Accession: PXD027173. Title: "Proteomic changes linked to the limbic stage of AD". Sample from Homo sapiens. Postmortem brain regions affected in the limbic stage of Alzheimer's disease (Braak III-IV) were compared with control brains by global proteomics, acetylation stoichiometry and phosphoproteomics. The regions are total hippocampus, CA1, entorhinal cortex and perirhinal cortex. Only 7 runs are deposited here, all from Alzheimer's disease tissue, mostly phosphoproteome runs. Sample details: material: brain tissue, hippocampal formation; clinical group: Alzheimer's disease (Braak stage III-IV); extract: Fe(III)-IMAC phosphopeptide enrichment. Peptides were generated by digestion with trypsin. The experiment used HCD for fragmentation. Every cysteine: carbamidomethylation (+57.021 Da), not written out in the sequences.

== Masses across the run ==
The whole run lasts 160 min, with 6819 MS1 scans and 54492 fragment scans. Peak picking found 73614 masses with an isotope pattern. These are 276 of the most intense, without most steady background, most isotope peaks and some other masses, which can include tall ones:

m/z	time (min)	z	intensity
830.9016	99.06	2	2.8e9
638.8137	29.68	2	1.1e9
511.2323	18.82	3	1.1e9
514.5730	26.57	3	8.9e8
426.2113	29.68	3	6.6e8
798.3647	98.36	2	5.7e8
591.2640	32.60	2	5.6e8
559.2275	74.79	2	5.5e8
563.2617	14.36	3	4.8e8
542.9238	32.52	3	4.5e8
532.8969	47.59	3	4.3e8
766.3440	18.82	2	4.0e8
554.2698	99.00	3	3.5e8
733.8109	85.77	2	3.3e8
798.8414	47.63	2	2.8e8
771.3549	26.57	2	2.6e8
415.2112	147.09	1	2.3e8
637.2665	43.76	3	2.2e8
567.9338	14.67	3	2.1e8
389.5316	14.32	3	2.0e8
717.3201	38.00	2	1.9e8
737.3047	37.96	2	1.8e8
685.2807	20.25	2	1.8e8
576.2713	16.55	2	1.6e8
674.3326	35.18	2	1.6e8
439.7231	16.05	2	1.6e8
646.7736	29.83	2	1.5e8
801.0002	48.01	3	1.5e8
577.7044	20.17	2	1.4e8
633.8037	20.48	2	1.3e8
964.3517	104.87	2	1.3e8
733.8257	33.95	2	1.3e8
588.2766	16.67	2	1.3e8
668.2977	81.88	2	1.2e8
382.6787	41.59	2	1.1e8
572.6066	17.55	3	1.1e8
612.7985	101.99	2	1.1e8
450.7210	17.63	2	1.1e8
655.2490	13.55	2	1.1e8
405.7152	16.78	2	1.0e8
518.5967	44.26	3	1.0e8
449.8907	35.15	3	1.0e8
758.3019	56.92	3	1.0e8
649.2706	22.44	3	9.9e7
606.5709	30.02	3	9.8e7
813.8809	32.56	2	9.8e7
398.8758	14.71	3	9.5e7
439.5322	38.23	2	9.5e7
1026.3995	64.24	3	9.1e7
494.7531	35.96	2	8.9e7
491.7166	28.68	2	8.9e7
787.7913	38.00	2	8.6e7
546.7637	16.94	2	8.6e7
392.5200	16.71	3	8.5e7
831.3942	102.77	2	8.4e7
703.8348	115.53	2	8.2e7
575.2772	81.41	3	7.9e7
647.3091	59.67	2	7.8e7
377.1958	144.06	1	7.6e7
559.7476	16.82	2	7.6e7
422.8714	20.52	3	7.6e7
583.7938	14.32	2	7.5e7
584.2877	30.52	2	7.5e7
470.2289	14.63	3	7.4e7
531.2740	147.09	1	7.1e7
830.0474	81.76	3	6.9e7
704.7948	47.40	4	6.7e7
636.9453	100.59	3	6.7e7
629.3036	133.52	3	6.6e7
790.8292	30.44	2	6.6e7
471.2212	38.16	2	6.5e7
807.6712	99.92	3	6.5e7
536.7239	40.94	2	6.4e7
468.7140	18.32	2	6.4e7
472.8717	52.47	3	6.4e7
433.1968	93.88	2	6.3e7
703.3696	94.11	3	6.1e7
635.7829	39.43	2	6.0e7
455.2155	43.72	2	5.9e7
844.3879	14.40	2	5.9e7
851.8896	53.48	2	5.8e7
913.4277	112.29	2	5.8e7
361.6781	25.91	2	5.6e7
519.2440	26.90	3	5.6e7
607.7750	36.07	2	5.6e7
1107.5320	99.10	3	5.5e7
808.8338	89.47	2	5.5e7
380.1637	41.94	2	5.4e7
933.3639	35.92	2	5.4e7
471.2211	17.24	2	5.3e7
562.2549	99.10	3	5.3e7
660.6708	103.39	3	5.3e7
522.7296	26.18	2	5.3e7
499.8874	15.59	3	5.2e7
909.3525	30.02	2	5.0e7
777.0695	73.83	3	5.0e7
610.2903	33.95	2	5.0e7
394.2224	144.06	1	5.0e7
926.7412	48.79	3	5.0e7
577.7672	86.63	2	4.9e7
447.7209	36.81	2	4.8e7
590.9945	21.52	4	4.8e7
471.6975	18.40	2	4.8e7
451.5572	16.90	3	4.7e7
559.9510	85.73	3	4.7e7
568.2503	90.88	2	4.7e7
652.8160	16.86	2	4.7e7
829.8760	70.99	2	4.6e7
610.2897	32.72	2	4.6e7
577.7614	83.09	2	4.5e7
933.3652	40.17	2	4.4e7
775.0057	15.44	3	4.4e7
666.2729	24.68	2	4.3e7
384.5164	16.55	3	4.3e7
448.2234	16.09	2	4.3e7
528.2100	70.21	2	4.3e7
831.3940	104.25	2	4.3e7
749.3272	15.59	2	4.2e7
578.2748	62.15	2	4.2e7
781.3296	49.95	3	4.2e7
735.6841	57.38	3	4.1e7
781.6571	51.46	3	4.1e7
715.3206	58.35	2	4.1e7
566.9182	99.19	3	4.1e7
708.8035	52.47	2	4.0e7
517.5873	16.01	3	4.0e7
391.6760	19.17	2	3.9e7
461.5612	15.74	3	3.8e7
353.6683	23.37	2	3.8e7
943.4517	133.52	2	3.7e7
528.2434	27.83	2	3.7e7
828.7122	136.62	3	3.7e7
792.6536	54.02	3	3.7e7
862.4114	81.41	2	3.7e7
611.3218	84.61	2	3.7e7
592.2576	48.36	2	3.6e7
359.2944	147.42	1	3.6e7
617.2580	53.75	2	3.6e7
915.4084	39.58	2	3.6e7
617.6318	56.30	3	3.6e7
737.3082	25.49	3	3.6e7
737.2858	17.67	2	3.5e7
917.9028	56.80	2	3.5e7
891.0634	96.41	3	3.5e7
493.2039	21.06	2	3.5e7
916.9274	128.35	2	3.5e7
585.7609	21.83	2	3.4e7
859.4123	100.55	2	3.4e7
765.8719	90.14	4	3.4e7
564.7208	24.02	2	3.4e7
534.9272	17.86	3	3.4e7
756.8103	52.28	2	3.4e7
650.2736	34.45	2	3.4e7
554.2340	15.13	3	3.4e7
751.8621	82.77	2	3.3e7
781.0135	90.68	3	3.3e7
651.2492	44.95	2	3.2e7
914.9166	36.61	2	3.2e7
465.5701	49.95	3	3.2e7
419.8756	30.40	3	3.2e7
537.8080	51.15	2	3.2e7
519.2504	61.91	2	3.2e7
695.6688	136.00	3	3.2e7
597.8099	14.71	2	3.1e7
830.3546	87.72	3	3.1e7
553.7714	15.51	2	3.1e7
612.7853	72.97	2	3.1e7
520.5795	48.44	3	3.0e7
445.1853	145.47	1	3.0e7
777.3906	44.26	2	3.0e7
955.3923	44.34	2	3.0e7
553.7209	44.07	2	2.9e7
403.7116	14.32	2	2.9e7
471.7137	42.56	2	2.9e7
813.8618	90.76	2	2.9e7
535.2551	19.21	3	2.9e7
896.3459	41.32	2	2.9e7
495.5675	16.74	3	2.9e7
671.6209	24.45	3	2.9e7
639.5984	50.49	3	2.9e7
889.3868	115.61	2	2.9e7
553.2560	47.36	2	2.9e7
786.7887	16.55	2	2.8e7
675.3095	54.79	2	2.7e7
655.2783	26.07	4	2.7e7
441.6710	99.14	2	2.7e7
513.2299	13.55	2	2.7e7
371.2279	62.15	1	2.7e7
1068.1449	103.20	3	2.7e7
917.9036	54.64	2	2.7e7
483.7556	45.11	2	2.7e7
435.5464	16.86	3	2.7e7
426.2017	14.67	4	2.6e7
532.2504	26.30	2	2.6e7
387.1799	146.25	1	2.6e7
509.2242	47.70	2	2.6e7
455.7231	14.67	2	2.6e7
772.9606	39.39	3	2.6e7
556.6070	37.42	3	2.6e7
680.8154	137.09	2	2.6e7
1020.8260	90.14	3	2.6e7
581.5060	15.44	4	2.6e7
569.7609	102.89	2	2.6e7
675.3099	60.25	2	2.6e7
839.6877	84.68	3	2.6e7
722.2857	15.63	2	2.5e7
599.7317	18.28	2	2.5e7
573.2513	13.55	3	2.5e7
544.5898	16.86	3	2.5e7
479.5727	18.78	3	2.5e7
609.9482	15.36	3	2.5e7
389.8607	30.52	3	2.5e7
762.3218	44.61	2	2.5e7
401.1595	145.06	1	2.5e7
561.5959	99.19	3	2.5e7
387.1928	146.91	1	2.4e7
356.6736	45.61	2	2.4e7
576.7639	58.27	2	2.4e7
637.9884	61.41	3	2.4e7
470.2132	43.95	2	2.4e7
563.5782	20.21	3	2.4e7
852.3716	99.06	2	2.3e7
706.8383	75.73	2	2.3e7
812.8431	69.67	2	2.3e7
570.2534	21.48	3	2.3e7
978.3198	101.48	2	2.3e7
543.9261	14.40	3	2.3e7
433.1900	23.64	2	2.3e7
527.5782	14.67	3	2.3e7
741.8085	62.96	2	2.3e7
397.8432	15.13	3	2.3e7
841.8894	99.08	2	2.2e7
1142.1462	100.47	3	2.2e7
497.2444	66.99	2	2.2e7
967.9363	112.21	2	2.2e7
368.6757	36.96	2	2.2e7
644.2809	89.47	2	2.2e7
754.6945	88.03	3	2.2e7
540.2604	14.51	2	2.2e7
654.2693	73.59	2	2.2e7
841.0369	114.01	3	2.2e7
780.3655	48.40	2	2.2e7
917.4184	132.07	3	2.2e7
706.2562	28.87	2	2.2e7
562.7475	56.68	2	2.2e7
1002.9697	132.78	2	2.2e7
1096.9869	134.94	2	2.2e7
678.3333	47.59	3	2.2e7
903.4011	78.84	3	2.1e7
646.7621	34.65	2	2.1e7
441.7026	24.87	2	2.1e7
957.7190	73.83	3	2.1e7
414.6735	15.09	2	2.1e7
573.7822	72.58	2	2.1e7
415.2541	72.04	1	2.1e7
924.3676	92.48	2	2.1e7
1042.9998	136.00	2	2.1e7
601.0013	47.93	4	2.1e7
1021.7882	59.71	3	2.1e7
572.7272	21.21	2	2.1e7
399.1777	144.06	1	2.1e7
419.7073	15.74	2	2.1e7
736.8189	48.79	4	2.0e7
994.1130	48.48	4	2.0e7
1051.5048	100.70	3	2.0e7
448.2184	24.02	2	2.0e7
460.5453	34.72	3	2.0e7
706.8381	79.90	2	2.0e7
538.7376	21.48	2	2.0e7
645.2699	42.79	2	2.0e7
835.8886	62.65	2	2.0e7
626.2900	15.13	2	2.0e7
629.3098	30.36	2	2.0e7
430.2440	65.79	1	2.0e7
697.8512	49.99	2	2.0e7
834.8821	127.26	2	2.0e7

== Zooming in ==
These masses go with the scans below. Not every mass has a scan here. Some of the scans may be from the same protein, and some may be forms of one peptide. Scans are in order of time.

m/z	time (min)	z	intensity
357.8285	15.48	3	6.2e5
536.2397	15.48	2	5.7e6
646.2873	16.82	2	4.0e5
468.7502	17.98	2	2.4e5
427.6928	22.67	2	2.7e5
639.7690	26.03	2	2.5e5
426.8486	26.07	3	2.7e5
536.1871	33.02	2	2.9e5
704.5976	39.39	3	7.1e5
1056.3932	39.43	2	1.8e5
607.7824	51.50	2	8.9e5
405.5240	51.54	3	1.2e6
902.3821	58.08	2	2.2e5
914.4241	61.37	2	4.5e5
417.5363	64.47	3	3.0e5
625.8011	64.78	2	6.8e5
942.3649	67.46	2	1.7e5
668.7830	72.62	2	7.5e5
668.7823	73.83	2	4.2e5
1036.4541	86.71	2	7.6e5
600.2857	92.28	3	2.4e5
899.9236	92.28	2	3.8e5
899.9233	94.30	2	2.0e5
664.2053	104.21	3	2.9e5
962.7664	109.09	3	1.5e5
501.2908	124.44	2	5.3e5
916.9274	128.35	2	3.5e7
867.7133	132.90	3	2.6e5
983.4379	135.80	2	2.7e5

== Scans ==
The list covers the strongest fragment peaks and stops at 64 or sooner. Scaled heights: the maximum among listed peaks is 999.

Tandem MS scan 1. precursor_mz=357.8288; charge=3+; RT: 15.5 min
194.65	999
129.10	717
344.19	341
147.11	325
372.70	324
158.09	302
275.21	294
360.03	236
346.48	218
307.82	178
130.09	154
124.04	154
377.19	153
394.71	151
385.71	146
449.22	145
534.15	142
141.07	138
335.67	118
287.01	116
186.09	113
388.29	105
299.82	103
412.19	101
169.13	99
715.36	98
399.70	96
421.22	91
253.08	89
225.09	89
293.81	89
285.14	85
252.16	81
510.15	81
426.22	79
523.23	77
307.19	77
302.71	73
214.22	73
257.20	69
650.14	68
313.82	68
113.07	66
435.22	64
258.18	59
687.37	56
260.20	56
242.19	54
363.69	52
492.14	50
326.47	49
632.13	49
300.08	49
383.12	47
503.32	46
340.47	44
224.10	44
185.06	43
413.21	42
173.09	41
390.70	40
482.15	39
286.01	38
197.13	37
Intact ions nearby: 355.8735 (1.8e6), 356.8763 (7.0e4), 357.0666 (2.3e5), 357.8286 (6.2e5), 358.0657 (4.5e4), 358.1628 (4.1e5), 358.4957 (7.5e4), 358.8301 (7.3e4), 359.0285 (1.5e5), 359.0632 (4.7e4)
Best hit: NATS(+79.97)DDIKK 0.95
Interpreted peaks: 129.10 is y1-H2O, 130.09 is y1-NH3, 147.11 is y1, 158.09 is a2, 186.09 is b2, 194.65 is y3++, 252.16 is y4++, 257.20 is y2-H2O, 258.18 is y2-NH3, 275.21 is y2, 344.19 is y6-H3PO4++, 388.29 is y3, 394.71 is y7-H3PO4++, 503.32 is y4, 687.37 is y6-H3PO4

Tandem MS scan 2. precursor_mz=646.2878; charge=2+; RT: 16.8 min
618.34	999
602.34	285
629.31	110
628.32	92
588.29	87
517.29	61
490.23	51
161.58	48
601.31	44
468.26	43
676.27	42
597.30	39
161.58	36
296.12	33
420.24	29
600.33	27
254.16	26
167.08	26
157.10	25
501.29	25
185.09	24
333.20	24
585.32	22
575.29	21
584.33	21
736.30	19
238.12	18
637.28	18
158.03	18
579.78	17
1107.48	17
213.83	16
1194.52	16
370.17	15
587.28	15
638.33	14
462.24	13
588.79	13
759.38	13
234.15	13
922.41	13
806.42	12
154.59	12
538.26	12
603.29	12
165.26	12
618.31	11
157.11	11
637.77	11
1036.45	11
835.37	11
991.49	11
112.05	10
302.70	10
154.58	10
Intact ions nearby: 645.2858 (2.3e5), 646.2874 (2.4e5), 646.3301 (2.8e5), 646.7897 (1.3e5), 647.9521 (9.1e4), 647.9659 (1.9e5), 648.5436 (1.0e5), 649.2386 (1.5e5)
Best hit: PSANSVTS(+79.97)PHSK 0.80; or PSANSVT(+79.97)SPHSK 0.10
The site of the modification is ambiguous.
Interpreted peaks (top candidate): 157.10 is a2, 167.08 is b2-H2O, 185.09 is b2, 234.15 is y2, 238.12 is b3-H2O, 370.17 is b4, 468.26 is y4, 538.26 is b6-H2O, 597.30 is prec-H3PO4++, 637.28 is prec-H2O++, 637.77 is prec-NH3++, 638.33 is y6-H3PO4, 736.30 is y6, 835.37 is y7, 922.41 is y8, 1036.45 is y9, 1107.48 is y10, 1194.52 is y11

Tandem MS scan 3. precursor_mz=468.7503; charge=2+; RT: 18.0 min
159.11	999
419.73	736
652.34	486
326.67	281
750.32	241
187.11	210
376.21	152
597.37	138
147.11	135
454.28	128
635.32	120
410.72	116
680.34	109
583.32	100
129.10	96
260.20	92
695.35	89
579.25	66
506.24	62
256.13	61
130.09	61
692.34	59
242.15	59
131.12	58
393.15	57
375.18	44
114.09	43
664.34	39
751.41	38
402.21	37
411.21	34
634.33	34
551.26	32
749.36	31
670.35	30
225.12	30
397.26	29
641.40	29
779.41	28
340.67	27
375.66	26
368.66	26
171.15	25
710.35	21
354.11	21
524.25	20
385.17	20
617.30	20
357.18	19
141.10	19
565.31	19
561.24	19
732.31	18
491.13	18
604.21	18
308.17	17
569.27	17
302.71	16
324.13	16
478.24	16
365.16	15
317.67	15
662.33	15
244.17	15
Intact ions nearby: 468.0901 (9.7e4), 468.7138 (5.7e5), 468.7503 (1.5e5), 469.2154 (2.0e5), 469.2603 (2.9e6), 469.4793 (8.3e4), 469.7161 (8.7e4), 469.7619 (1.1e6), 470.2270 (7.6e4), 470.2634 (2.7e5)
Best hit: no reliable match

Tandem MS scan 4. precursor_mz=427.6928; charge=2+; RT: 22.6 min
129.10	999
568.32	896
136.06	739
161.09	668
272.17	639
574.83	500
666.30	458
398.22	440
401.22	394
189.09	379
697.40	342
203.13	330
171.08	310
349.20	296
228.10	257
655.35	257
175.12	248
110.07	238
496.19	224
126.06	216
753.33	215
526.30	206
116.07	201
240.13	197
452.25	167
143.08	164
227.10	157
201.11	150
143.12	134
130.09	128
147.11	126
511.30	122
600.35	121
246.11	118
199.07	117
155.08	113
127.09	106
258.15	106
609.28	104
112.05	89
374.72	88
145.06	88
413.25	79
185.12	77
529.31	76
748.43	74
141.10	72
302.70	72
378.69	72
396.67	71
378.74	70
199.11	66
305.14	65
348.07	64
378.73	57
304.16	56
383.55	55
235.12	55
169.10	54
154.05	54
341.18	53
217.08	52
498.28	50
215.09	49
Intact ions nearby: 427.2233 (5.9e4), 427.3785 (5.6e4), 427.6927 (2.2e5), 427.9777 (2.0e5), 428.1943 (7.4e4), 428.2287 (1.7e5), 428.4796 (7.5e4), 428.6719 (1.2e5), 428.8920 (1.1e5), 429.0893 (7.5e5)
Best hit: TSGLGS(+79.97)PR 0.99
Interpreted peaks: 145.06 is internal SG, 161.09 is a2, 171.08 is b2-H2O, 175.12 is y1, 189.09 is b2, 228.10 is b3-H2O, 240.13 is internal SGL-H2O, 246.11 is b3, 258.15 is internal SGL, 272.17 is y2, 305.14 is y5++, 341.18 is b4-H2O, 398.22 is y4-H3PO4, 496.19 is y4, 511.30 is y5-H3PO4, 568.32 is y6-H3PO4, 609.28 is y5, 655.35 is y7-H3PO4, 666.30 is y6, 753.33 is y7
Another precursor seems to contribute: ESSEKPPEKPAKPER, charge 4, m/z 427.98; its peaks: 217.08 is b2, 304.16 is y2, 401.22 is y3, 529.31 is y4, 600.35 is y5, 697.40 is y6

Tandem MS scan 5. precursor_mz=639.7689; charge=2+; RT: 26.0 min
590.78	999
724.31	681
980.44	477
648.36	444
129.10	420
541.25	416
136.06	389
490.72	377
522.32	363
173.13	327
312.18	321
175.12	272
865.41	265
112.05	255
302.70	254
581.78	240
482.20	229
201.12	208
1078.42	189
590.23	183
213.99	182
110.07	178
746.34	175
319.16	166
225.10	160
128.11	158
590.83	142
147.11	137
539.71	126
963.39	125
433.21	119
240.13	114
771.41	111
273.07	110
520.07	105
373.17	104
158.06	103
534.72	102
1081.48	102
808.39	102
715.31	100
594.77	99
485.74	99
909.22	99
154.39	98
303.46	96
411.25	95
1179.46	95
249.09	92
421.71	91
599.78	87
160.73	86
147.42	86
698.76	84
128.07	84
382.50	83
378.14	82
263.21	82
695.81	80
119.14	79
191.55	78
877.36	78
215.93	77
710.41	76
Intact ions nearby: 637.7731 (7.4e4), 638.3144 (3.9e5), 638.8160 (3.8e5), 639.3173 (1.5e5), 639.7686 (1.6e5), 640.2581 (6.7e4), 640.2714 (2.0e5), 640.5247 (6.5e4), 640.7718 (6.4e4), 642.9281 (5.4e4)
Best hit: VTDGCGS(+79.97)PLHR 0.99
Interpreted peaks: 110.07 is immonium H, 173.13 is a2, 175.12 is y1, 201.12 is b2, 312.18 is y2, 373.17 is b4, 378.14 is internal S(+79.97)PL, 433.21 is y8-H3PO4++, 482.20 is y8++, 490.72 is y9-H3PO4++, 522.32 is y4, 539.71 is y9++, 541.25 is y10-H3PO4++, 590.78 is prec-H3PO4++, 648.36 is y6-H3PO4, 746.34 is y6, 808.39 is y7-H3PO4, 865.41 is y8-H3PO4, 963.39 is y8, 980.44 is y9-H3PO4, 1078.42 is y9, 1081.48 is y10-H3PO4, 1179.46 is y10

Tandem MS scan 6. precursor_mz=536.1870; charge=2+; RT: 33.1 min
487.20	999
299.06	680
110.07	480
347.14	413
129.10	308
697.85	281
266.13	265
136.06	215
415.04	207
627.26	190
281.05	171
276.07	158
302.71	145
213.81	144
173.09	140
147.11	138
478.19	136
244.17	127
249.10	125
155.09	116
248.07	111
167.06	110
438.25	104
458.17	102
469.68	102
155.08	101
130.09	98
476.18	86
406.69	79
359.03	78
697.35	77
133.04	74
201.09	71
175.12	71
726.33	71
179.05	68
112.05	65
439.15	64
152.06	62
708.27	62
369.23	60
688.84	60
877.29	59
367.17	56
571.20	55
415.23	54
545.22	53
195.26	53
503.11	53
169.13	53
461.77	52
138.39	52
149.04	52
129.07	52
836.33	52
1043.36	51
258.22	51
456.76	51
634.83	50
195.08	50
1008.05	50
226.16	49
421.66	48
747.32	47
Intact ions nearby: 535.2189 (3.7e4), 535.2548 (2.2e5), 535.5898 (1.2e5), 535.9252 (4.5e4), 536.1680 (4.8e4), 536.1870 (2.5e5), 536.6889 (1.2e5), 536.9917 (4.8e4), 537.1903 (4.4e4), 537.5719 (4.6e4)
Best hit: HQTMEVS(+79.97)C 0.99
Interpreted peaks: 110.07 is immonium H, 133.04 is immonium C(cam), 179.05 is y1, 248.07 is y2-H3PO4, 249.10 is b2-NH3, 266.13 is b2, 347.14 is y3-H3PO4, 367.17 is b3, 476.18 is y4-H3PO4, 487.20 is prec-H3PO4++, 627.26 is b5, 708.27 is y6-H3PO4, 726.33 is b6, 836.33 is y7-H3PO4

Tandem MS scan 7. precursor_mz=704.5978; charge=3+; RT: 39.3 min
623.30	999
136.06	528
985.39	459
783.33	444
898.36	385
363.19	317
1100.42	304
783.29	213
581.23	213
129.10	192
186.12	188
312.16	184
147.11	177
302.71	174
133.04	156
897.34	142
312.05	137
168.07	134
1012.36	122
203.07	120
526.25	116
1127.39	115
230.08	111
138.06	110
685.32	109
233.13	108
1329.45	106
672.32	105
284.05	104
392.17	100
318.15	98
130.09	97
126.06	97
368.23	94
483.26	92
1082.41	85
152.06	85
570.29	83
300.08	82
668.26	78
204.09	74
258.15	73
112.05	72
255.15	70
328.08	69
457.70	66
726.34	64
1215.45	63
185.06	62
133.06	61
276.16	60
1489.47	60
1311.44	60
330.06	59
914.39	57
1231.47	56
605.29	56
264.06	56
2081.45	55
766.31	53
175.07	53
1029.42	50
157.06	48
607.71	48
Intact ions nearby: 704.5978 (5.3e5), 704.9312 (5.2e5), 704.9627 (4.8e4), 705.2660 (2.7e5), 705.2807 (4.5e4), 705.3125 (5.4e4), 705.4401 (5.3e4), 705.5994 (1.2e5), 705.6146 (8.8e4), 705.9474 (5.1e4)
Best hit: KGS(+79.97)LDSDNDDSDCPYSEK 0.99
Interpreted peaks: 129.10 is y1-H2O, 130.09 is y1-NH3, 133.04 is immonium C(cam), 147.11 is y1, 175.07 is internal DS-CO, 185.06 is internal DS-H2O, 186.12 is b2, 203.07 is internal DS, 230.08 is internal DN, 255.15 is b3-H3PO4, 258.15 is y2-H2O, 276.16 is y2, 312.16 is y5++, 363.19 is y3, 368.23 is b4-H3PO4, 392.17 is y6++, 457.70 is b9-H3PO4++, 483.26 is b5-H3PO4, 526.25 is y4, 570.29 is b6-H3PO4, 581.23 is b5, 605.29 is y5-H2O, 607.71 is b11++, 623.30 is y5, 668.26 is b6, 685.32 is b7-H3PO4, 766.31 is y6-NH3, 783.29 is b7, 783.33 is y6, 897.34 is b8, 898.36 is y7, 914.39 is b9-H3PO4, 985.39 is y8, 1012.36 is b9, 1029.42 is b10-H3PO4, 1082.41 is y9-H2O, 1100.42 is y9, 1127.39 is b10, 1215.45 is y10, 1231.47 is b12-H3PO4, 1311.44 is b12-H2O, 1329.45 is b12, 1489.47 is b13

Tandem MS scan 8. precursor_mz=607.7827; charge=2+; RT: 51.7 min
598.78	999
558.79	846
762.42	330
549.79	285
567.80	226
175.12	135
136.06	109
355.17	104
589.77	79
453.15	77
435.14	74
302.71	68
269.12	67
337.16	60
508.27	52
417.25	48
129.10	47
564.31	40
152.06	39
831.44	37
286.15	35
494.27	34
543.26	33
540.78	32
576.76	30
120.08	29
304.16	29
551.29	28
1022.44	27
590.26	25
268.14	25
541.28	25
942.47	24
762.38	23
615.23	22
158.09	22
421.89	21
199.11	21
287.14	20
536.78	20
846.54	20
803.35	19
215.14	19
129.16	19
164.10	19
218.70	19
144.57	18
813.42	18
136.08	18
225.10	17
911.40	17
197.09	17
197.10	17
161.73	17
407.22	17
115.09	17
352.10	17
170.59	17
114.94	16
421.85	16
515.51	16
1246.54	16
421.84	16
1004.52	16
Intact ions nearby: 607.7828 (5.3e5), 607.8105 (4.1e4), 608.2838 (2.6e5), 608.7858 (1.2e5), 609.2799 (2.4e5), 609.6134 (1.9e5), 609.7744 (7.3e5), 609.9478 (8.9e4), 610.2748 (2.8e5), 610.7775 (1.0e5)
Best hit: ERS(+79.97)PTFLER 0.99
Interpreted peaks: 120.08 is immonium F, 158.09 is y1-NH3, 175.12 is y1, 199.11 is internal PT, 268.14 is b2-H2O, 269.12 is b2-NH3, 286.15 is b2, 287.14 is y2-NH3, 304.16 is y2, 355.17 is b3-H3PO4, 407.22 is b7-H3PO4++, 417.25 is y3, 435.14 is b3-H2O, 453.15 is b3, 494.27 is y8-H3PO4++, 543.26 is y8++, 558.79 is prec-H3PO4++, 564.31 is y4, 598.78 is prec-H2O++, 762.42 is y6, 813.42 is b7-H3PO4, 831.44 is y7-H3PO4, 911.40 is b7, 942.47 is b8-H3PO4, 1022.44 is b8-H2O

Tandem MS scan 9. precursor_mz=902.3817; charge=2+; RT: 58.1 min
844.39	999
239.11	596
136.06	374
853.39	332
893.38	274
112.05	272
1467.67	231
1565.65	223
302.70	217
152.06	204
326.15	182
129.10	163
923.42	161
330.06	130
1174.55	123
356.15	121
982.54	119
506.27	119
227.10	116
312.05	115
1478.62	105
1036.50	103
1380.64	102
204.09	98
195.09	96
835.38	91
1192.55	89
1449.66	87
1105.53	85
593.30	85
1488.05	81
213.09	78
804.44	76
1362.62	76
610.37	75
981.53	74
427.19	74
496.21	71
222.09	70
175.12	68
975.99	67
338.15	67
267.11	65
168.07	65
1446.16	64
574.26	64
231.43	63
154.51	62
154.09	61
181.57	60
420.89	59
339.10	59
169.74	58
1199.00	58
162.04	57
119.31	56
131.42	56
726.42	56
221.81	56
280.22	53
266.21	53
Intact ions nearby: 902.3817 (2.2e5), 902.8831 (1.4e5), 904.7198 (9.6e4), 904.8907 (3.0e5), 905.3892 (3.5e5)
Best hit: THSTSSS(+79.97)LGSGESPFSR 0.75; or THSTSS(+79.97)SLGSGESPFSR 0.15; or THSTS(+79.97)SSLGSGESPFSR 0.05
The site of the modification is ambiguous.
Interpreted peaks (top candidate): 175.12 is y1, 239.11 is b2, 326.15 is b3, 427.19 is b4, 496.21 is b5-H2O, 506.27 is y4, 593.30 is y5, 853.39 is prec-H3PO4++, 893.38 is prec-H2O++, 923.42 is y9, 1036.50 is y10, 1105.53 is y11-H3PO4, 1192.55 is y12-H3PO4, 1380.64 is y14-H3PO4, 1467.67 is y15-H3PO4, 1478.62 is y14, 1565.65 is y15

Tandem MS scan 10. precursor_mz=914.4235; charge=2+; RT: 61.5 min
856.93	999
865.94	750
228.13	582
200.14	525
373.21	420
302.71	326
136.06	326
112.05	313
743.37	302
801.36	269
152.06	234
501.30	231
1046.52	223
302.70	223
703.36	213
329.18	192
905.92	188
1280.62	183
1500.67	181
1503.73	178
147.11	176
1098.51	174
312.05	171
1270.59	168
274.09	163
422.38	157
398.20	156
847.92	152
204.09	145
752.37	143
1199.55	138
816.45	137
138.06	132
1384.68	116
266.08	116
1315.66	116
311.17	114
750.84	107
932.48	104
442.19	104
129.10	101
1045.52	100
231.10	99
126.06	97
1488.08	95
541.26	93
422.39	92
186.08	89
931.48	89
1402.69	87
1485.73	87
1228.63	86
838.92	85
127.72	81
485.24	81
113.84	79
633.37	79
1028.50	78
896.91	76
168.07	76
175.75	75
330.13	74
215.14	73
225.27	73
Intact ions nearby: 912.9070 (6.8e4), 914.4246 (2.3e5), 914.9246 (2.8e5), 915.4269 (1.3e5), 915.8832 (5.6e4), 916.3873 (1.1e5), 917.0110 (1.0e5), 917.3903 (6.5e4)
Best hit: NLTS(+79.97)SSLNDISDKPEK 0.40; or NLTSS(+79.97)SLNDISDKPEK 0.30; or NLTSSS(+79.97)LNDISDKPEK 0.25
The site of the modification is ambiguous.
Interpreted peaks (top candidate): 129.10 is y1-H2O, 147.11 is y1, 200.14 is a2, 228.13 is b2, 311.17 is b3-H2O, 329.18 is b3, 373.21 is y3, 398.20 is b4-H3PO4, 485.24 is b5-H3PO4, 501.30 is y4, 703.36 is y6, 816.45 is y7, 905.92 is prec-NH3++, 931.48 is y8, 932.48 is y8 isotope, 1045.52 is y9

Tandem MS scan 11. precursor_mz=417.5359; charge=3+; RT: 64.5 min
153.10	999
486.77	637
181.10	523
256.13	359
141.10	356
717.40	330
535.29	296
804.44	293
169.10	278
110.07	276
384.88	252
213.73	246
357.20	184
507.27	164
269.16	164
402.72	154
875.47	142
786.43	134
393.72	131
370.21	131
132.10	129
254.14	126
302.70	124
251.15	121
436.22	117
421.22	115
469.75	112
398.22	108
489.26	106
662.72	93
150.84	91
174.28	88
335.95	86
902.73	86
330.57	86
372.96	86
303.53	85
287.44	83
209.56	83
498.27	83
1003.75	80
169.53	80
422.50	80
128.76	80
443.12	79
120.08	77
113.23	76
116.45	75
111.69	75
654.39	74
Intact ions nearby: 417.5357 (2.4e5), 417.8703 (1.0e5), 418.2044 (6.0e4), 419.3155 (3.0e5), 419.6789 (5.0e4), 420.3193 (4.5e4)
Best hit: T(+79.97)PPASPLHTHI 0.99
Interpreted peaks: 110.07 is immonium H, 132.10 is y1, 141.10 is internal PA-CO, 169.10 is internal PA, 181.10 is b2-H3PO4, 251.15 is y2-H2O, 254.14 is y4++, 256.13 is internal PAS, 269.16 is y2, 357.20 is y10+++, 370.21 is y3, 384.88 is prec-H3PO4+++, 393.72 is y7-H2O++, 402.72 is y7++, 436.22 is b5-H3PO4, 486.77 is y9++, 489.26 is y4-H2O, 507.27 is y4, 535.29 is y10++, 717.40 is y6, 786.43 is y7-H2O, 804.44 is y7, 875.47 is y8

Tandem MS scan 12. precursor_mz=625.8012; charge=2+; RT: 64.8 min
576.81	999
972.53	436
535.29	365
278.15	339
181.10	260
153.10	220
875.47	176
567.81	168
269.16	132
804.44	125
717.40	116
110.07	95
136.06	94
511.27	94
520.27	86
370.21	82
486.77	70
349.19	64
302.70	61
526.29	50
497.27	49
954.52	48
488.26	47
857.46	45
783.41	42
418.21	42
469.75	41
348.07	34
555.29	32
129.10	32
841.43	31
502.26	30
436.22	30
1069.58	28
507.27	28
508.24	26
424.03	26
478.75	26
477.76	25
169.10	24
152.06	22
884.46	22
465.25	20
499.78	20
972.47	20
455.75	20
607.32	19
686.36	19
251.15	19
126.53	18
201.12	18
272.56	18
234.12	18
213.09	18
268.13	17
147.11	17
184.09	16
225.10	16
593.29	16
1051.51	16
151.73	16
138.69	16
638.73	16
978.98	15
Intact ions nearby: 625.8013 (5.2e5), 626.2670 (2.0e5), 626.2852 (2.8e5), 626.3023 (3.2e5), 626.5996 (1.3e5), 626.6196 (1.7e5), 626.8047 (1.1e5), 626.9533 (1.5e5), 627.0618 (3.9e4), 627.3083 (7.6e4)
The same neutral mass as scan 11, in a different charge state and at about the same time. Recurring here: that scan's y2, y3, y4, y6, y7, y8, y9++ and y10++.
Best hit: T(+79.97)PPASPLHTHI 0.99
Interpreted peaks: 110.07 is immonium H, 169.10 is internal PA, 181.10 is b2-H3PO4, 251.15 is y2-H2O, 269.16 is y2, 278.15 is b3-H3PO4, 349.19 is b4-H3PO4, 370.21 is y3, 436.22 is b5-H3PO4, 477.76 is y9-H2O++, 486.77 is y9++, 507.27 is y4, 511.27 is b10-H3PO4++, 526.29 is y10-H2O++, 535.29 is y10++, 576.81 is prec-H3PO4++, 717.40 is y6, 783.41 is b8-H3PO4, 804.44 is y7, 857.46 is y8-H2O, 875.47 is y8, 884.46 is b9-H3PO4, 954.52 is y9-H2O, 972.53 is y9, 1069.58 is y10

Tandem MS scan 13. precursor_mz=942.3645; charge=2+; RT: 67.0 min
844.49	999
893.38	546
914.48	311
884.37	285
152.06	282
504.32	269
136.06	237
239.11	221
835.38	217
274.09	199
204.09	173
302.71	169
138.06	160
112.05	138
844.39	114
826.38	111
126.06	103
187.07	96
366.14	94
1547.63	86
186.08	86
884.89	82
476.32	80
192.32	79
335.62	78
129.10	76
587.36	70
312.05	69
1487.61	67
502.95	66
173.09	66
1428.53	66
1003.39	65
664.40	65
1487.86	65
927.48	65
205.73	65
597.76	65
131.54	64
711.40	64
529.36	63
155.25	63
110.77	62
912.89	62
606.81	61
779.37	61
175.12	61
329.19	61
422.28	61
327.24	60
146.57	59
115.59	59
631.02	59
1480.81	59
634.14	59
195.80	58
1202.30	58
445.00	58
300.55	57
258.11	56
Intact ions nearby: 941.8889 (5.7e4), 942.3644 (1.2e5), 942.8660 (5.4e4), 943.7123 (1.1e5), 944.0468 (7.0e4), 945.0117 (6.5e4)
Best hit: THS(+79.97)TSSSLGS(+79.97)GESPFSR 0.15; or THSTS(+79.97)SSLGS(+79.97)GESPFSR 0.10; or THSTSSS(+79.97)LGS(+79.97)GESPFSR 0.10; or THSTSS(+79.97)SLGS(+79.97)GESPFSR 0.10
The site of the modification is ambiguous.
Interpreted peaks (top candidate): 175.12 is y1, 239.11 is b2, 779.37 is y7, 893.38 is prec-H3PO4++, 1003.39 is y9, 1547.63 is y15-H3PO4

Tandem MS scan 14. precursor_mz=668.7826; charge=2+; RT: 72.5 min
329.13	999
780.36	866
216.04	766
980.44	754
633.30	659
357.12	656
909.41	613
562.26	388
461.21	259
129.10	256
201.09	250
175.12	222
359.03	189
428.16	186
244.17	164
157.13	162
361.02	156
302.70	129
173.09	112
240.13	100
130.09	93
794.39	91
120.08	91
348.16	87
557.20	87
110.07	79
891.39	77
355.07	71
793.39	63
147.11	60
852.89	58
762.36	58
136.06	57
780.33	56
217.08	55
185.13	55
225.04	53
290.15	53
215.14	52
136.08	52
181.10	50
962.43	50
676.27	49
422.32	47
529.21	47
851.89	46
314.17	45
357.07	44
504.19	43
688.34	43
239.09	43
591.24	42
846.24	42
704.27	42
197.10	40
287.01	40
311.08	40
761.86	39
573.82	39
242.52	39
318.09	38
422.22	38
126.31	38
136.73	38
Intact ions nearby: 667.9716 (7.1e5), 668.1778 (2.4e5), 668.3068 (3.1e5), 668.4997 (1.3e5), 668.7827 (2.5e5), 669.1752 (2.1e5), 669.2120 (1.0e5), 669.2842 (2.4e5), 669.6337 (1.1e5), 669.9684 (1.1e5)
Best hit: Y(+79.97)LAEFATGNDR 0.99
Interpreted peaks: 120.08 is immonium F, 136.08 is immonium Y, 157.13 is internal LA-CO, 173.09 is internal AT, 175.12 is y1, 185.13 is internal LA, 201.09 is internal AE, 216.04 is a1, 290.15 is y2, 314.17 is internal LAE, 329.13 is a2, 348.16 is internal AEF, 357.12 is b2, 428.16 is b3, 461.21 is y4, 529.21 is a4, 557.20 is b4, 562.26 is y5, 633.30 is y6, 676.27 is a5, 704.27 is b5, 762.36 is y7-H2O, 780.36 is y7, 891.39 is y8-H2O, 909.41 is y8, 962.43 is y9-H2O, 980.44 is y9

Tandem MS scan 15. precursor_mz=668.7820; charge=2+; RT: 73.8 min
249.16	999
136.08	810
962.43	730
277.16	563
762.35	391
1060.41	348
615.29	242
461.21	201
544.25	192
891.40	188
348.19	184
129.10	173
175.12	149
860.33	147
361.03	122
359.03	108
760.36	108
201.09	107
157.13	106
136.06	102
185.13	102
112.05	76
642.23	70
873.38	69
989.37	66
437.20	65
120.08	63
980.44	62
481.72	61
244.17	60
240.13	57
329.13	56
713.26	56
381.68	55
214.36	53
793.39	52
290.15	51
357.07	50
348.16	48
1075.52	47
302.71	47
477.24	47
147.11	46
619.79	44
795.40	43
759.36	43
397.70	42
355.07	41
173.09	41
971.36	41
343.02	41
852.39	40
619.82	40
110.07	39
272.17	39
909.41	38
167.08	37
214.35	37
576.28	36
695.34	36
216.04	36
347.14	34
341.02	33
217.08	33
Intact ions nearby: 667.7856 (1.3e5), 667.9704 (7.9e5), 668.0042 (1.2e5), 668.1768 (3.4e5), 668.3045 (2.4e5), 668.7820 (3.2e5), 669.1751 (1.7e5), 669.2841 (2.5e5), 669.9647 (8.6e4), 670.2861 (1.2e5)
The same precursor as scan 14. A modification may sit on another residue here, which would move the fragments between the two sites. Shared peaks include that scan's y1, y2 and y4.
Best hit: YLAEFAT(+79.97)GNDR 0.99
Interpreted peaks: 120.08 is immonium F, 136.08 is immonium Y, 157.13 is internal LA-CO, 173.09 is internal AE-CO, 175.12 is y1, 185.13 is internal LA, 201.09 is internal AE, 249.16 is a2, 277.16 is b2, 290.15 is y2, 348.16 is internal AEF, 348.19 is b3, 381.68 is y7-H3PO4++, 461.21 is y4, 477.24 is b4, 481.72 is y9-H3PO4++, 544.25 is y5-H3PO4, 615.29 is y6-H3PO4, 619.79 is prec-H3PO4++, 642.23 is y5, 695.34 is b6, 713.26 is y6, 762.35 is y7-H3PO4, 860.33 is y7, 891.40 is y8-H3PO4, 962.43 is y9-H3PO4, 971.36 is y8-H2O, 989.37 is y8, 1060.41 is y9, 1075.52 is y10-H3PO4

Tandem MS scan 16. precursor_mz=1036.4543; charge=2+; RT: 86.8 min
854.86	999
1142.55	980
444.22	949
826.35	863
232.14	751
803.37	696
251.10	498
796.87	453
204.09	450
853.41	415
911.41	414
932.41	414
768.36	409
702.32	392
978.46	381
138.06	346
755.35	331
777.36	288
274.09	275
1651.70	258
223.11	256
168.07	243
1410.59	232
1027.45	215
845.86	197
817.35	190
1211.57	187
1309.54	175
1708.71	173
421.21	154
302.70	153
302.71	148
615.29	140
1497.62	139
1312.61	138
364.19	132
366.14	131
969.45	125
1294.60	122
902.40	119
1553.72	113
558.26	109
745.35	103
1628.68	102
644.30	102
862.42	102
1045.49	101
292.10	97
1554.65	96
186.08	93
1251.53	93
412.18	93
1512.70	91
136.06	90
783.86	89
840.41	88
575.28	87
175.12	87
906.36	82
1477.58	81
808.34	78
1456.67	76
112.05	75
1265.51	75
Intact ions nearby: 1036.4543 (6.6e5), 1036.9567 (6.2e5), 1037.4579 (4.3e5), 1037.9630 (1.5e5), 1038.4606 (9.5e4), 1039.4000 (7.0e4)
Best hit: SYLGPGST(+79.97)SPLETSGNPN(+0.98)GR 0.75
Interpreted peaks: 175.12 is y1, 223.11 is a2, 232.14 is y2, 251.10 is b2, 364.19 is b3, 421.21 is b4, 444.22 is y4, 558.26 is y5, 575.28 is b6, 615.29 is y6, 644.30 is b7-H2O, 702.32 is y7, 745.35 is b8-H3PO4, 777.36 is y16-H3PO4++, 803.37 is y8, 817.35 is y16-H2O++, 826.35 is y16++, 845.86 is y17-H2O++, 854.86 is y17++, 862.42 is y18-H3PO4++, 902.40 is y18-H2O++, 911.41 is y18++, 932.41 is y9, 1027.45 is prec-H2O++, 1045.49 is y10, 1142.55 is y11, 1211.57 is y12-H2O, 1251.53 is b12-H2O, 1312.61 is y13-H3PO4, 1410.59 is y13, 1456.67 is y15-H3PO4, 1497.62 is y14, 1553.72 is y16-H3PO4, 1554.65 is y15, 1628.68 is b16, 1651.70 is y16, 1708.71 is y17

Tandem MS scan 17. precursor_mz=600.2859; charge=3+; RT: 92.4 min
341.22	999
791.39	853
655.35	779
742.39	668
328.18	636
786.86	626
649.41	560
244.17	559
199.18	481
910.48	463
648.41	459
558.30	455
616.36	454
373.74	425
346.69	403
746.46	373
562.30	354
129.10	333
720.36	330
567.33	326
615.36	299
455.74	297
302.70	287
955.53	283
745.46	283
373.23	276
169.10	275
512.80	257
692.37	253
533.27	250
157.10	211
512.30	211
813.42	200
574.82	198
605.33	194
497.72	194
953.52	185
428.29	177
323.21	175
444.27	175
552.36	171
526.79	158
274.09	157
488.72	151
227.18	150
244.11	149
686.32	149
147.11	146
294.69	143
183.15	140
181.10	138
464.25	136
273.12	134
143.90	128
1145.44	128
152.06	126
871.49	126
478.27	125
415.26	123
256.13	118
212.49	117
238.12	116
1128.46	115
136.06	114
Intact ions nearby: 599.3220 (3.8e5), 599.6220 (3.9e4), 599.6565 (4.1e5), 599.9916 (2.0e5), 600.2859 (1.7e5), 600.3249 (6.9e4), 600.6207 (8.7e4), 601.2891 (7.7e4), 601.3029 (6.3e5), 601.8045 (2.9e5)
Best hit: DS(+79.97)PPLLDAPASPPQASR 0.90
Interpreted peaks: 238.12 is internal PAS-H2O, 256.13 is internal PAS, 328.18 is y6++, 455.74 is y9++, 558.30 is y5, 605.33 is b6-H3PO4, 655.35 is y6, 720.36 is b7-H3PO4, 742.39 is y7, 791.39 is b8-H3PO4, 813.42 is y8, 910.48 is y9

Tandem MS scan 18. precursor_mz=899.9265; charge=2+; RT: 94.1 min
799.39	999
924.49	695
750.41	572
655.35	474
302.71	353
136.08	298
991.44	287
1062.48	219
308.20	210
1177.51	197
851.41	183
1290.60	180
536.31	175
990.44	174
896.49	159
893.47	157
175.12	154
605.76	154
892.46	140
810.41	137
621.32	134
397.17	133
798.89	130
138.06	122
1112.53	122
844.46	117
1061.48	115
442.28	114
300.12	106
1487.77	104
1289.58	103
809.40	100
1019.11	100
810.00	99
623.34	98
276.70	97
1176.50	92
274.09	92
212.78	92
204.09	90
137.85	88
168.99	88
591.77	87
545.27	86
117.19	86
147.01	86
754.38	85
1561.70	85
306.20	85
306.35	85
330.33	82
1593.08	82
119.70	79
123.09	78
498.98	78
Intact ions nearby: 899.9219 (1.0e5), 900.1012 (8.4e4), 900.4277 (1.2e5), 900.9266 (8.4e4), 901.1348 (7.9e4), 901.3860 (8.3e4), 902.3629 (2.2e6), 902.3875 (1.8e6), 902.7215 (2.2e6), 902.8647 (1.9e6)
Best hit: DSPPLLDAPAS(+79.97)PPQASR 0.99
Interpreted peaks: 175.12 is y1, 300.12 is b3, 397.17 is b4, 623.34 is b6, 655.35 is y6, 798.89 is y15++, 809.40 is b8, 892.46 is y9-H3PO4, 893.47 is y9-H3PO4 isotope, 990.44 is y9, 1061.48 is y10, 1176.50 is y11, 1289.58 is y12

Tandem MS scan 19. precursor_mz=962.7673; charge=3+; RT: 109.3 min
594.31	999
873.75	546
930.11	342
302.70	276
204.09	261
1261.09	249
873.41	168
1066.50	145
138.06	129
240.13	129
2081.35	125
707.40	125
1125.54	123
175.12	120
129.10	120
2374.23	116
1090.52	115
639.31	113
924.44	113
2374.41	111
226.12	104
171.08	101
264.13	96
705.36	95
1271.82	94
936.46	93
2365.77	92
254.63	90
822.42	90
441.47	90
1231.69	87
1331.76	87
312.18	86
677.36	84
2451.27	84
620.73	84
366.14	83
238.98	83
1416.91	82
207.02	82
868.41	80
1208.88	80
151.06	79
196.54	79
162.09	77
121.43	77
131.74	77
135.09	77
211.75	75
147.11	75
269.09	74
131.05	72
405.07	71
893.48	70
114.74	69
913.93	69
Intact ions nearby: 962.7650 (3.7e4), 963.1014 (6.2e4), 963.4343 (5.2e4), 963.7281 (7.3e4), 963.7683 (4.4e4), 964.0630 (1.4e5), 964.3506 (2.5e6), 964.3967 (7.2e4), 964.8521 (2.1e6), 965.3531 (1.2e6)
Best hit: S(+79.97)TPPSSAIDIDATGLDAEENDIPANHR 0.45; or ST(+79.97)PPSSAIDIDATGLDAEENDIPANHR 0.40
The site of the modification is ambiguous.
Interpreted peaks (top candidate): 171.08 is b2-H3PO4, 175.12 is y1, 312.18 is y2, 594.31 is y5, 707.40 is y6, 822.42 is y7, 873.41 is y25+++, 930.11 is prec-H3PO4+++, 936.46 is y8, 1066.50 is b11-H3PO4, 1125.54 is y21++, 1261.09 is y24++

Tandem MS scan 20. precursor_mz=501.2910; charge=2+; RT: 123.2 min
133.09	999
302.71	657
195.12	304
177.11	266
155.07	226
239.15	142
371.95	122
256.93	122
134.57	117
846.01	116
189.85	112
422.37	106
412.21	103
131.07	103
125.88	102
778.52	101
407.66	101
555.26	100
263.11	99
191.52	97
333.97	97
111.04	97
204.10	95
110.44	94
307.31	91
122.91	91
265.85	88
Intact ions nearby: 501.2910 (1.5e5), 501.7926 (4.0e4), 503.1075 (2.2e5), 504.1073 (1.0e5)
Best hit: DKAPSLKSR 0.30
Interpreted peaks: 412.21 is b4

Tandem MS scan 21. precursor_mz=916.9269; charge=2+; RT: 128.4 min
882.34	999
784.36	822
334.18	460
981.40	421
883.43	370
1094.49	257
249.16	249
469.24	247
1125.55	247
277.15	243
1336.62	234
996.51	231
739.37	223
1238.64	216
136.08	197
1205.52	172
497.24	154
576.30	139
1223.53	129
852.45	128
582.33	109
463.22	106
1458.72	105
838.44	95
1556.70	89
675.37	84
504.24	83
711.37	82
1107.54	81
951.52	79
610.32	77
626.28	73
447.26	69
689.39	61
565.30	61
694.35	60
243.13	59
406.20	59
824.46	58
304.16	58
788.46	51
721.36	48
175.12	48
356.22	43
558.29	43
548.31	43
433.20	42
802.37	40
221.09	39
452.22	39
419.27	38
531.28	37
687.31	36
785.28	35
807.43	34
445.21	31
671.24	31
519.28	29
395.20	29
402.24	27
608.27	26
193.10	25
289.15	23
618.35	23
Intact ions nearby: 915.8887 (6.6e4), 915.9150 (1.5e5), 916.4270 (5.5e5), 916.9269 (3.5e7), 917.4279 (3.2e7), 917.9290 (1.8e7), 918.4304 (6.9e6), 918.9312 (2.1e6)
Best hit: IYGVCGS(+79.97)FSSFFIIR 0.25; or IYGVCGSFS(+79.97)SFFIIR 0.20; or IYGVCGSFSS(+79.97)FFIIR 0.15
The site of the modification is ambiguous.
Interpreted peaks (top candidate): 136.08 is immonium Y, 175.12 is y1, 249.16 is a2, 277.15 is b2, 334.18 is b3, 852.45 is y7-NH3, 1223.53 is y10-NH3, 1458.72 is y13-H3PO4, 1556.70 is y13

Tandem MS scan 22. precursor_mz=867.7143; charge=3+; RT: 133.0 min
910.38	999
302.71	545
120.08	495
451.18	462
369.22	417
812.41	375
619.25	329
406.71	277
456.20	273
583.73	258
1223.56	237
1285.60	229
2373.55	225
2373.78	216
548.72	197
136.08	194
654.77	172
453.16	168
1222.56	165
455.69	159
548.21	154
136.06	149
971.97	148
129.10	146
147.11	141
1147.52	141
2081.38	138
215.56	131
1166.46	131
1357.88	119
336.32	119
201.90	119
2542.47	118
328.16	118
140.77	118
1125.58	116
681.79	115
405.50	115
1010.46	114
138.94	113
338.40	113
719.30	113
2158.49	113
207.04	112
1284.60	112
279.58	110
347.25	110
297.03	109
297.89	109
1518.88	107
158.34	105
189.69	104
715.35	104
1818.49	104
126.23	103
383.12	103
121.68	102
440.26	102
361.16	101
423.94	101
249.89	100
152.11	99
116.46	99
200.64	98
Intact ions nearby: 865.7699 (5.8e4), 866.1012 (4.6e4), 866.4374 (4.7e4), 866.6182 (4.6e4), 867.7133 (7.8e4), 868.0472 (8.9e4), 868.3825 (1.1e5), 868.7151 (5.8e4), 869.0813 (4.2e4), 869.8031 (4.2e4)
Best hit: SHSFDMGDFAAAAAGGVVPGGYS(+79.97)PPR 0.90
Interpreted peaks: 120.08 is immonium F, 136.08 is immonium Y, 369.22 is y3, 406.71 is y8-H3PO4++, 455.69 is y8++, 548.21 is b10++, 548.72 is b10++ isotope, 583.73 is b11++, 619.25 is b12++, 654.77 is b13++, 715.35 is y7-H3PO4, 812.41 is y8-H3PO4, 910.38 is y8, 1166.46 is b11, 1222.56 is y12, 1223.56 is y12 isotope

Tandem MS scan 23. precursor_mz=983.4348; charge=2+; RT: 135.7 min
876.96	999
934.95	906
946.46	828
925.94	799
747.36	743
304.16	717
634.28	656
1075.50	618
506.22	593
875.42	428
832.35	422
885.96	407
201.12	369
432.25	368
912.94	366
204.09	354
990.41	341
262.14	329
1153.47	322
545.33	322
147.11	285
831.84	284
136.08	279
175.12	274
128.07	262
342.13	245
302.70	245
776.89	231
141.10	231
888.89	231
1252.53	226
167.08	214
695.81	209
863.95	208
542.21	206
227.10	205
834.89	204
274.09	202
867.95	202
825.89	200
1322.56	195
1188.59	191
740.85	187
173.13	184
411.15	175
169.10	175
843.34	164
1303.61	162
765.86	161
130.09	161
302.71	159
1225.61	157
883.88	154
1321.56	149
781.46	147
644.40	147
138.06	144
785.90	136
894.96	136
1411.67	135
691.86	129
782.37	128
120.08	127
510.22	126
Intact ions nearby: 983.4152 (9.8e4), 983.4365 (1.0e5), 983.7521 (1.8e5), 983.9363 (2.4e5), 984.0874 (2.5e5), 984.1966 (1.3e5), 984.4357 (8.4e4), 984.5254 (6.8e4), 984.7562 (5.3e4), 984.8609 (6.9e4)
Best hit: SLS(+79.97)TSGES(+79.97)LYHVLGLDK 0.15; or SLST(+79.97)SGES(+79.97)LYHVLGLDK 0.10; or SLS(+79.97)T(+79.97)SGESLYHVLGLDK 0.10; or SLSTSGES(+79.97)LY(+79.97)HVLGLDK 0.05
The site of the modification is ambiguous.
Interpreted peaks (top candidate): 130.09 is y1-NH3, 136.08 is immonium Y, 147.11 is y1, 173.13 is a2, 201.12 is b2, 262.14 is y2, 432.25 is y4, 545.33 is y5, 644.40 is y6, 740.85 is y13-NH3++, 781.46 is y7

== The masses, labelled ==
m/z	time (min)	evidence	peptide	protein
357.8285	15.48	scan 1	NATS(+79.97)DDIKK	DNAJC5
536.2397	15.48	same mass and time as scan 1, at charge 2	NATS(+79.97)DDIKK	DNAJC5
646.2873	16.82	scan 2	PSANSVTS(+79.97)PHSK (site uncertain)	CACNB2
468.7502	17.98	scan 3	unknown	-
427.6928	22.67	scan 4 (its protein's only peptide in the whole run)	TSGLGS(+79.97)PR	PLEKHH1 (rests on one peptide)
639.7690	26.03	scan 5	VTDGCGS(+79.97)PLHR	SAMD14
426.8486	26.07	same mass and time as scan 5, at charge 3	VTDGCGS(+79.97)PLHR	SAMD14
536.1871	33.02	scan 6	HQTMEVS(+79.97)C	NDRG3
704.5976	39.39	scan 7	KGS(+79.97)LDSDNDDSDCPYSEK	SLC4A4
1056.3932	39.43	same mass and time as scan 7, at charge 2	KGS(+79.97)LDSDNDDSDCPYSEK	SLC4A4
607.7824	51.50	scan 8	ERS(+79.97)PTFLER	SLC4A4
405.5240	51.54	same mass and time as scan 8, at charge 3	ERS(+79.97)PTFLER	SLC4A4
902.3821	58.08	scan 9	THSTSSS(+79.97)LGSGESPFSR (site uncertain)	NDRG3
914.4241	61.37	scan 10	NLTS(+79.97)SSLNDISDKPEK (site uncertain)	SLC4A4
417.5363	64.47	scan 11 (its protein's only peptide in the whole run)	T(+79.97)PPASPLHTHI	CPNE5 (rests on one peptide)
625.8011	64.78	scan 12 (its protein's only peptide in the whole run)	T(+79.97)PPASPLHTHI	CPNE5 (rests on one peptide)
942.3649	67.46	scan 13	THS(+79.97)TSSSLGS(+79.97)GESPFSR (only a guess)	NDRG3, if the peptide is right
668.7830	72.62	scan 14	Y(+79.97)LAEFATGNDR	YWHAE
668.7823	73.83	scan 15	YLAEFAT(+79.97)GNDR	YWHAE
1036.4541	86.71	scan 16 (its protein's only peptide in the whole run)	SYLGPGST(+79.97)SPLETSGNPN(+0.98)GR (uncertain)	SLC6A17, if the peptide is right (rests on one peptide)
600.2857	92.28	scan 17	DS(+79.97)PPLLDAPASPPQASR	PITPNM3
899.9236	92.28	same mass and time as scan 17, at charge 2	DS(+79.97)PPLLDAPASPPQASR	PITPNM3
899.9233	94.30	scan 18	DSPPLLDAPAS(+79.97)PPQASR	PITPNM3
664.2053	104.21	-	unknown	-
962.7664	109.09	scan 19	S(+79.97)TPPSSAIDIDATGLDAEENDIPANHR (site uncertain)	CACNB2
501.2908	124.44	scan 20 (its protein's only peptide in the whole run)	DKAPSLKSR (only a guess)	TEDC2, if the peptide is right (rests on one peptide)
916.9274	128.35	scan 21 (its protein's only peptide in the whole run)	IYGVCGS(+79.97)FSSFFIIR (only a guess)	NOBOX, if the peptide is right (rests on one peptide)
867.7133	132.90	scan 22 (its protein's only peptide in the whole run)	SHSFDMGDFAAAAAGGVVPGGYS(+79.97)PPR	LRFN2 (rests on one peptide)
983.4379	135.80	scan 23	SLS(+79.97)TSGES(+79.97)LYHVLGLDK (only a guess)	DNAJC5, if the peptide is right

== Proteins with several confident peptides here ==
- Scans 2 and 19: 2 peptides of Voltage-dependent L-type calcium channel subunit beta-2 (CACNB2, Q08289). These scans cover residues 218-244 and 248-259 of its 660 residues.
- Scans 6 and 9: 2 peptides of Protein NDRG3 (NDRG3, Q9UGV2). These scans cover residues 329-345 and 368-375 of its 375 residues. Scan 13 may belong here too.
- Scans 7, 8 and 10: 3 peptides of Electrogenic sodium bicarbonate cotransporter 1 (SLC4A4, Q9Y6R1). These scans cover residues 252-267, 1024-1041 and 1067-1075 of its 1079 residues.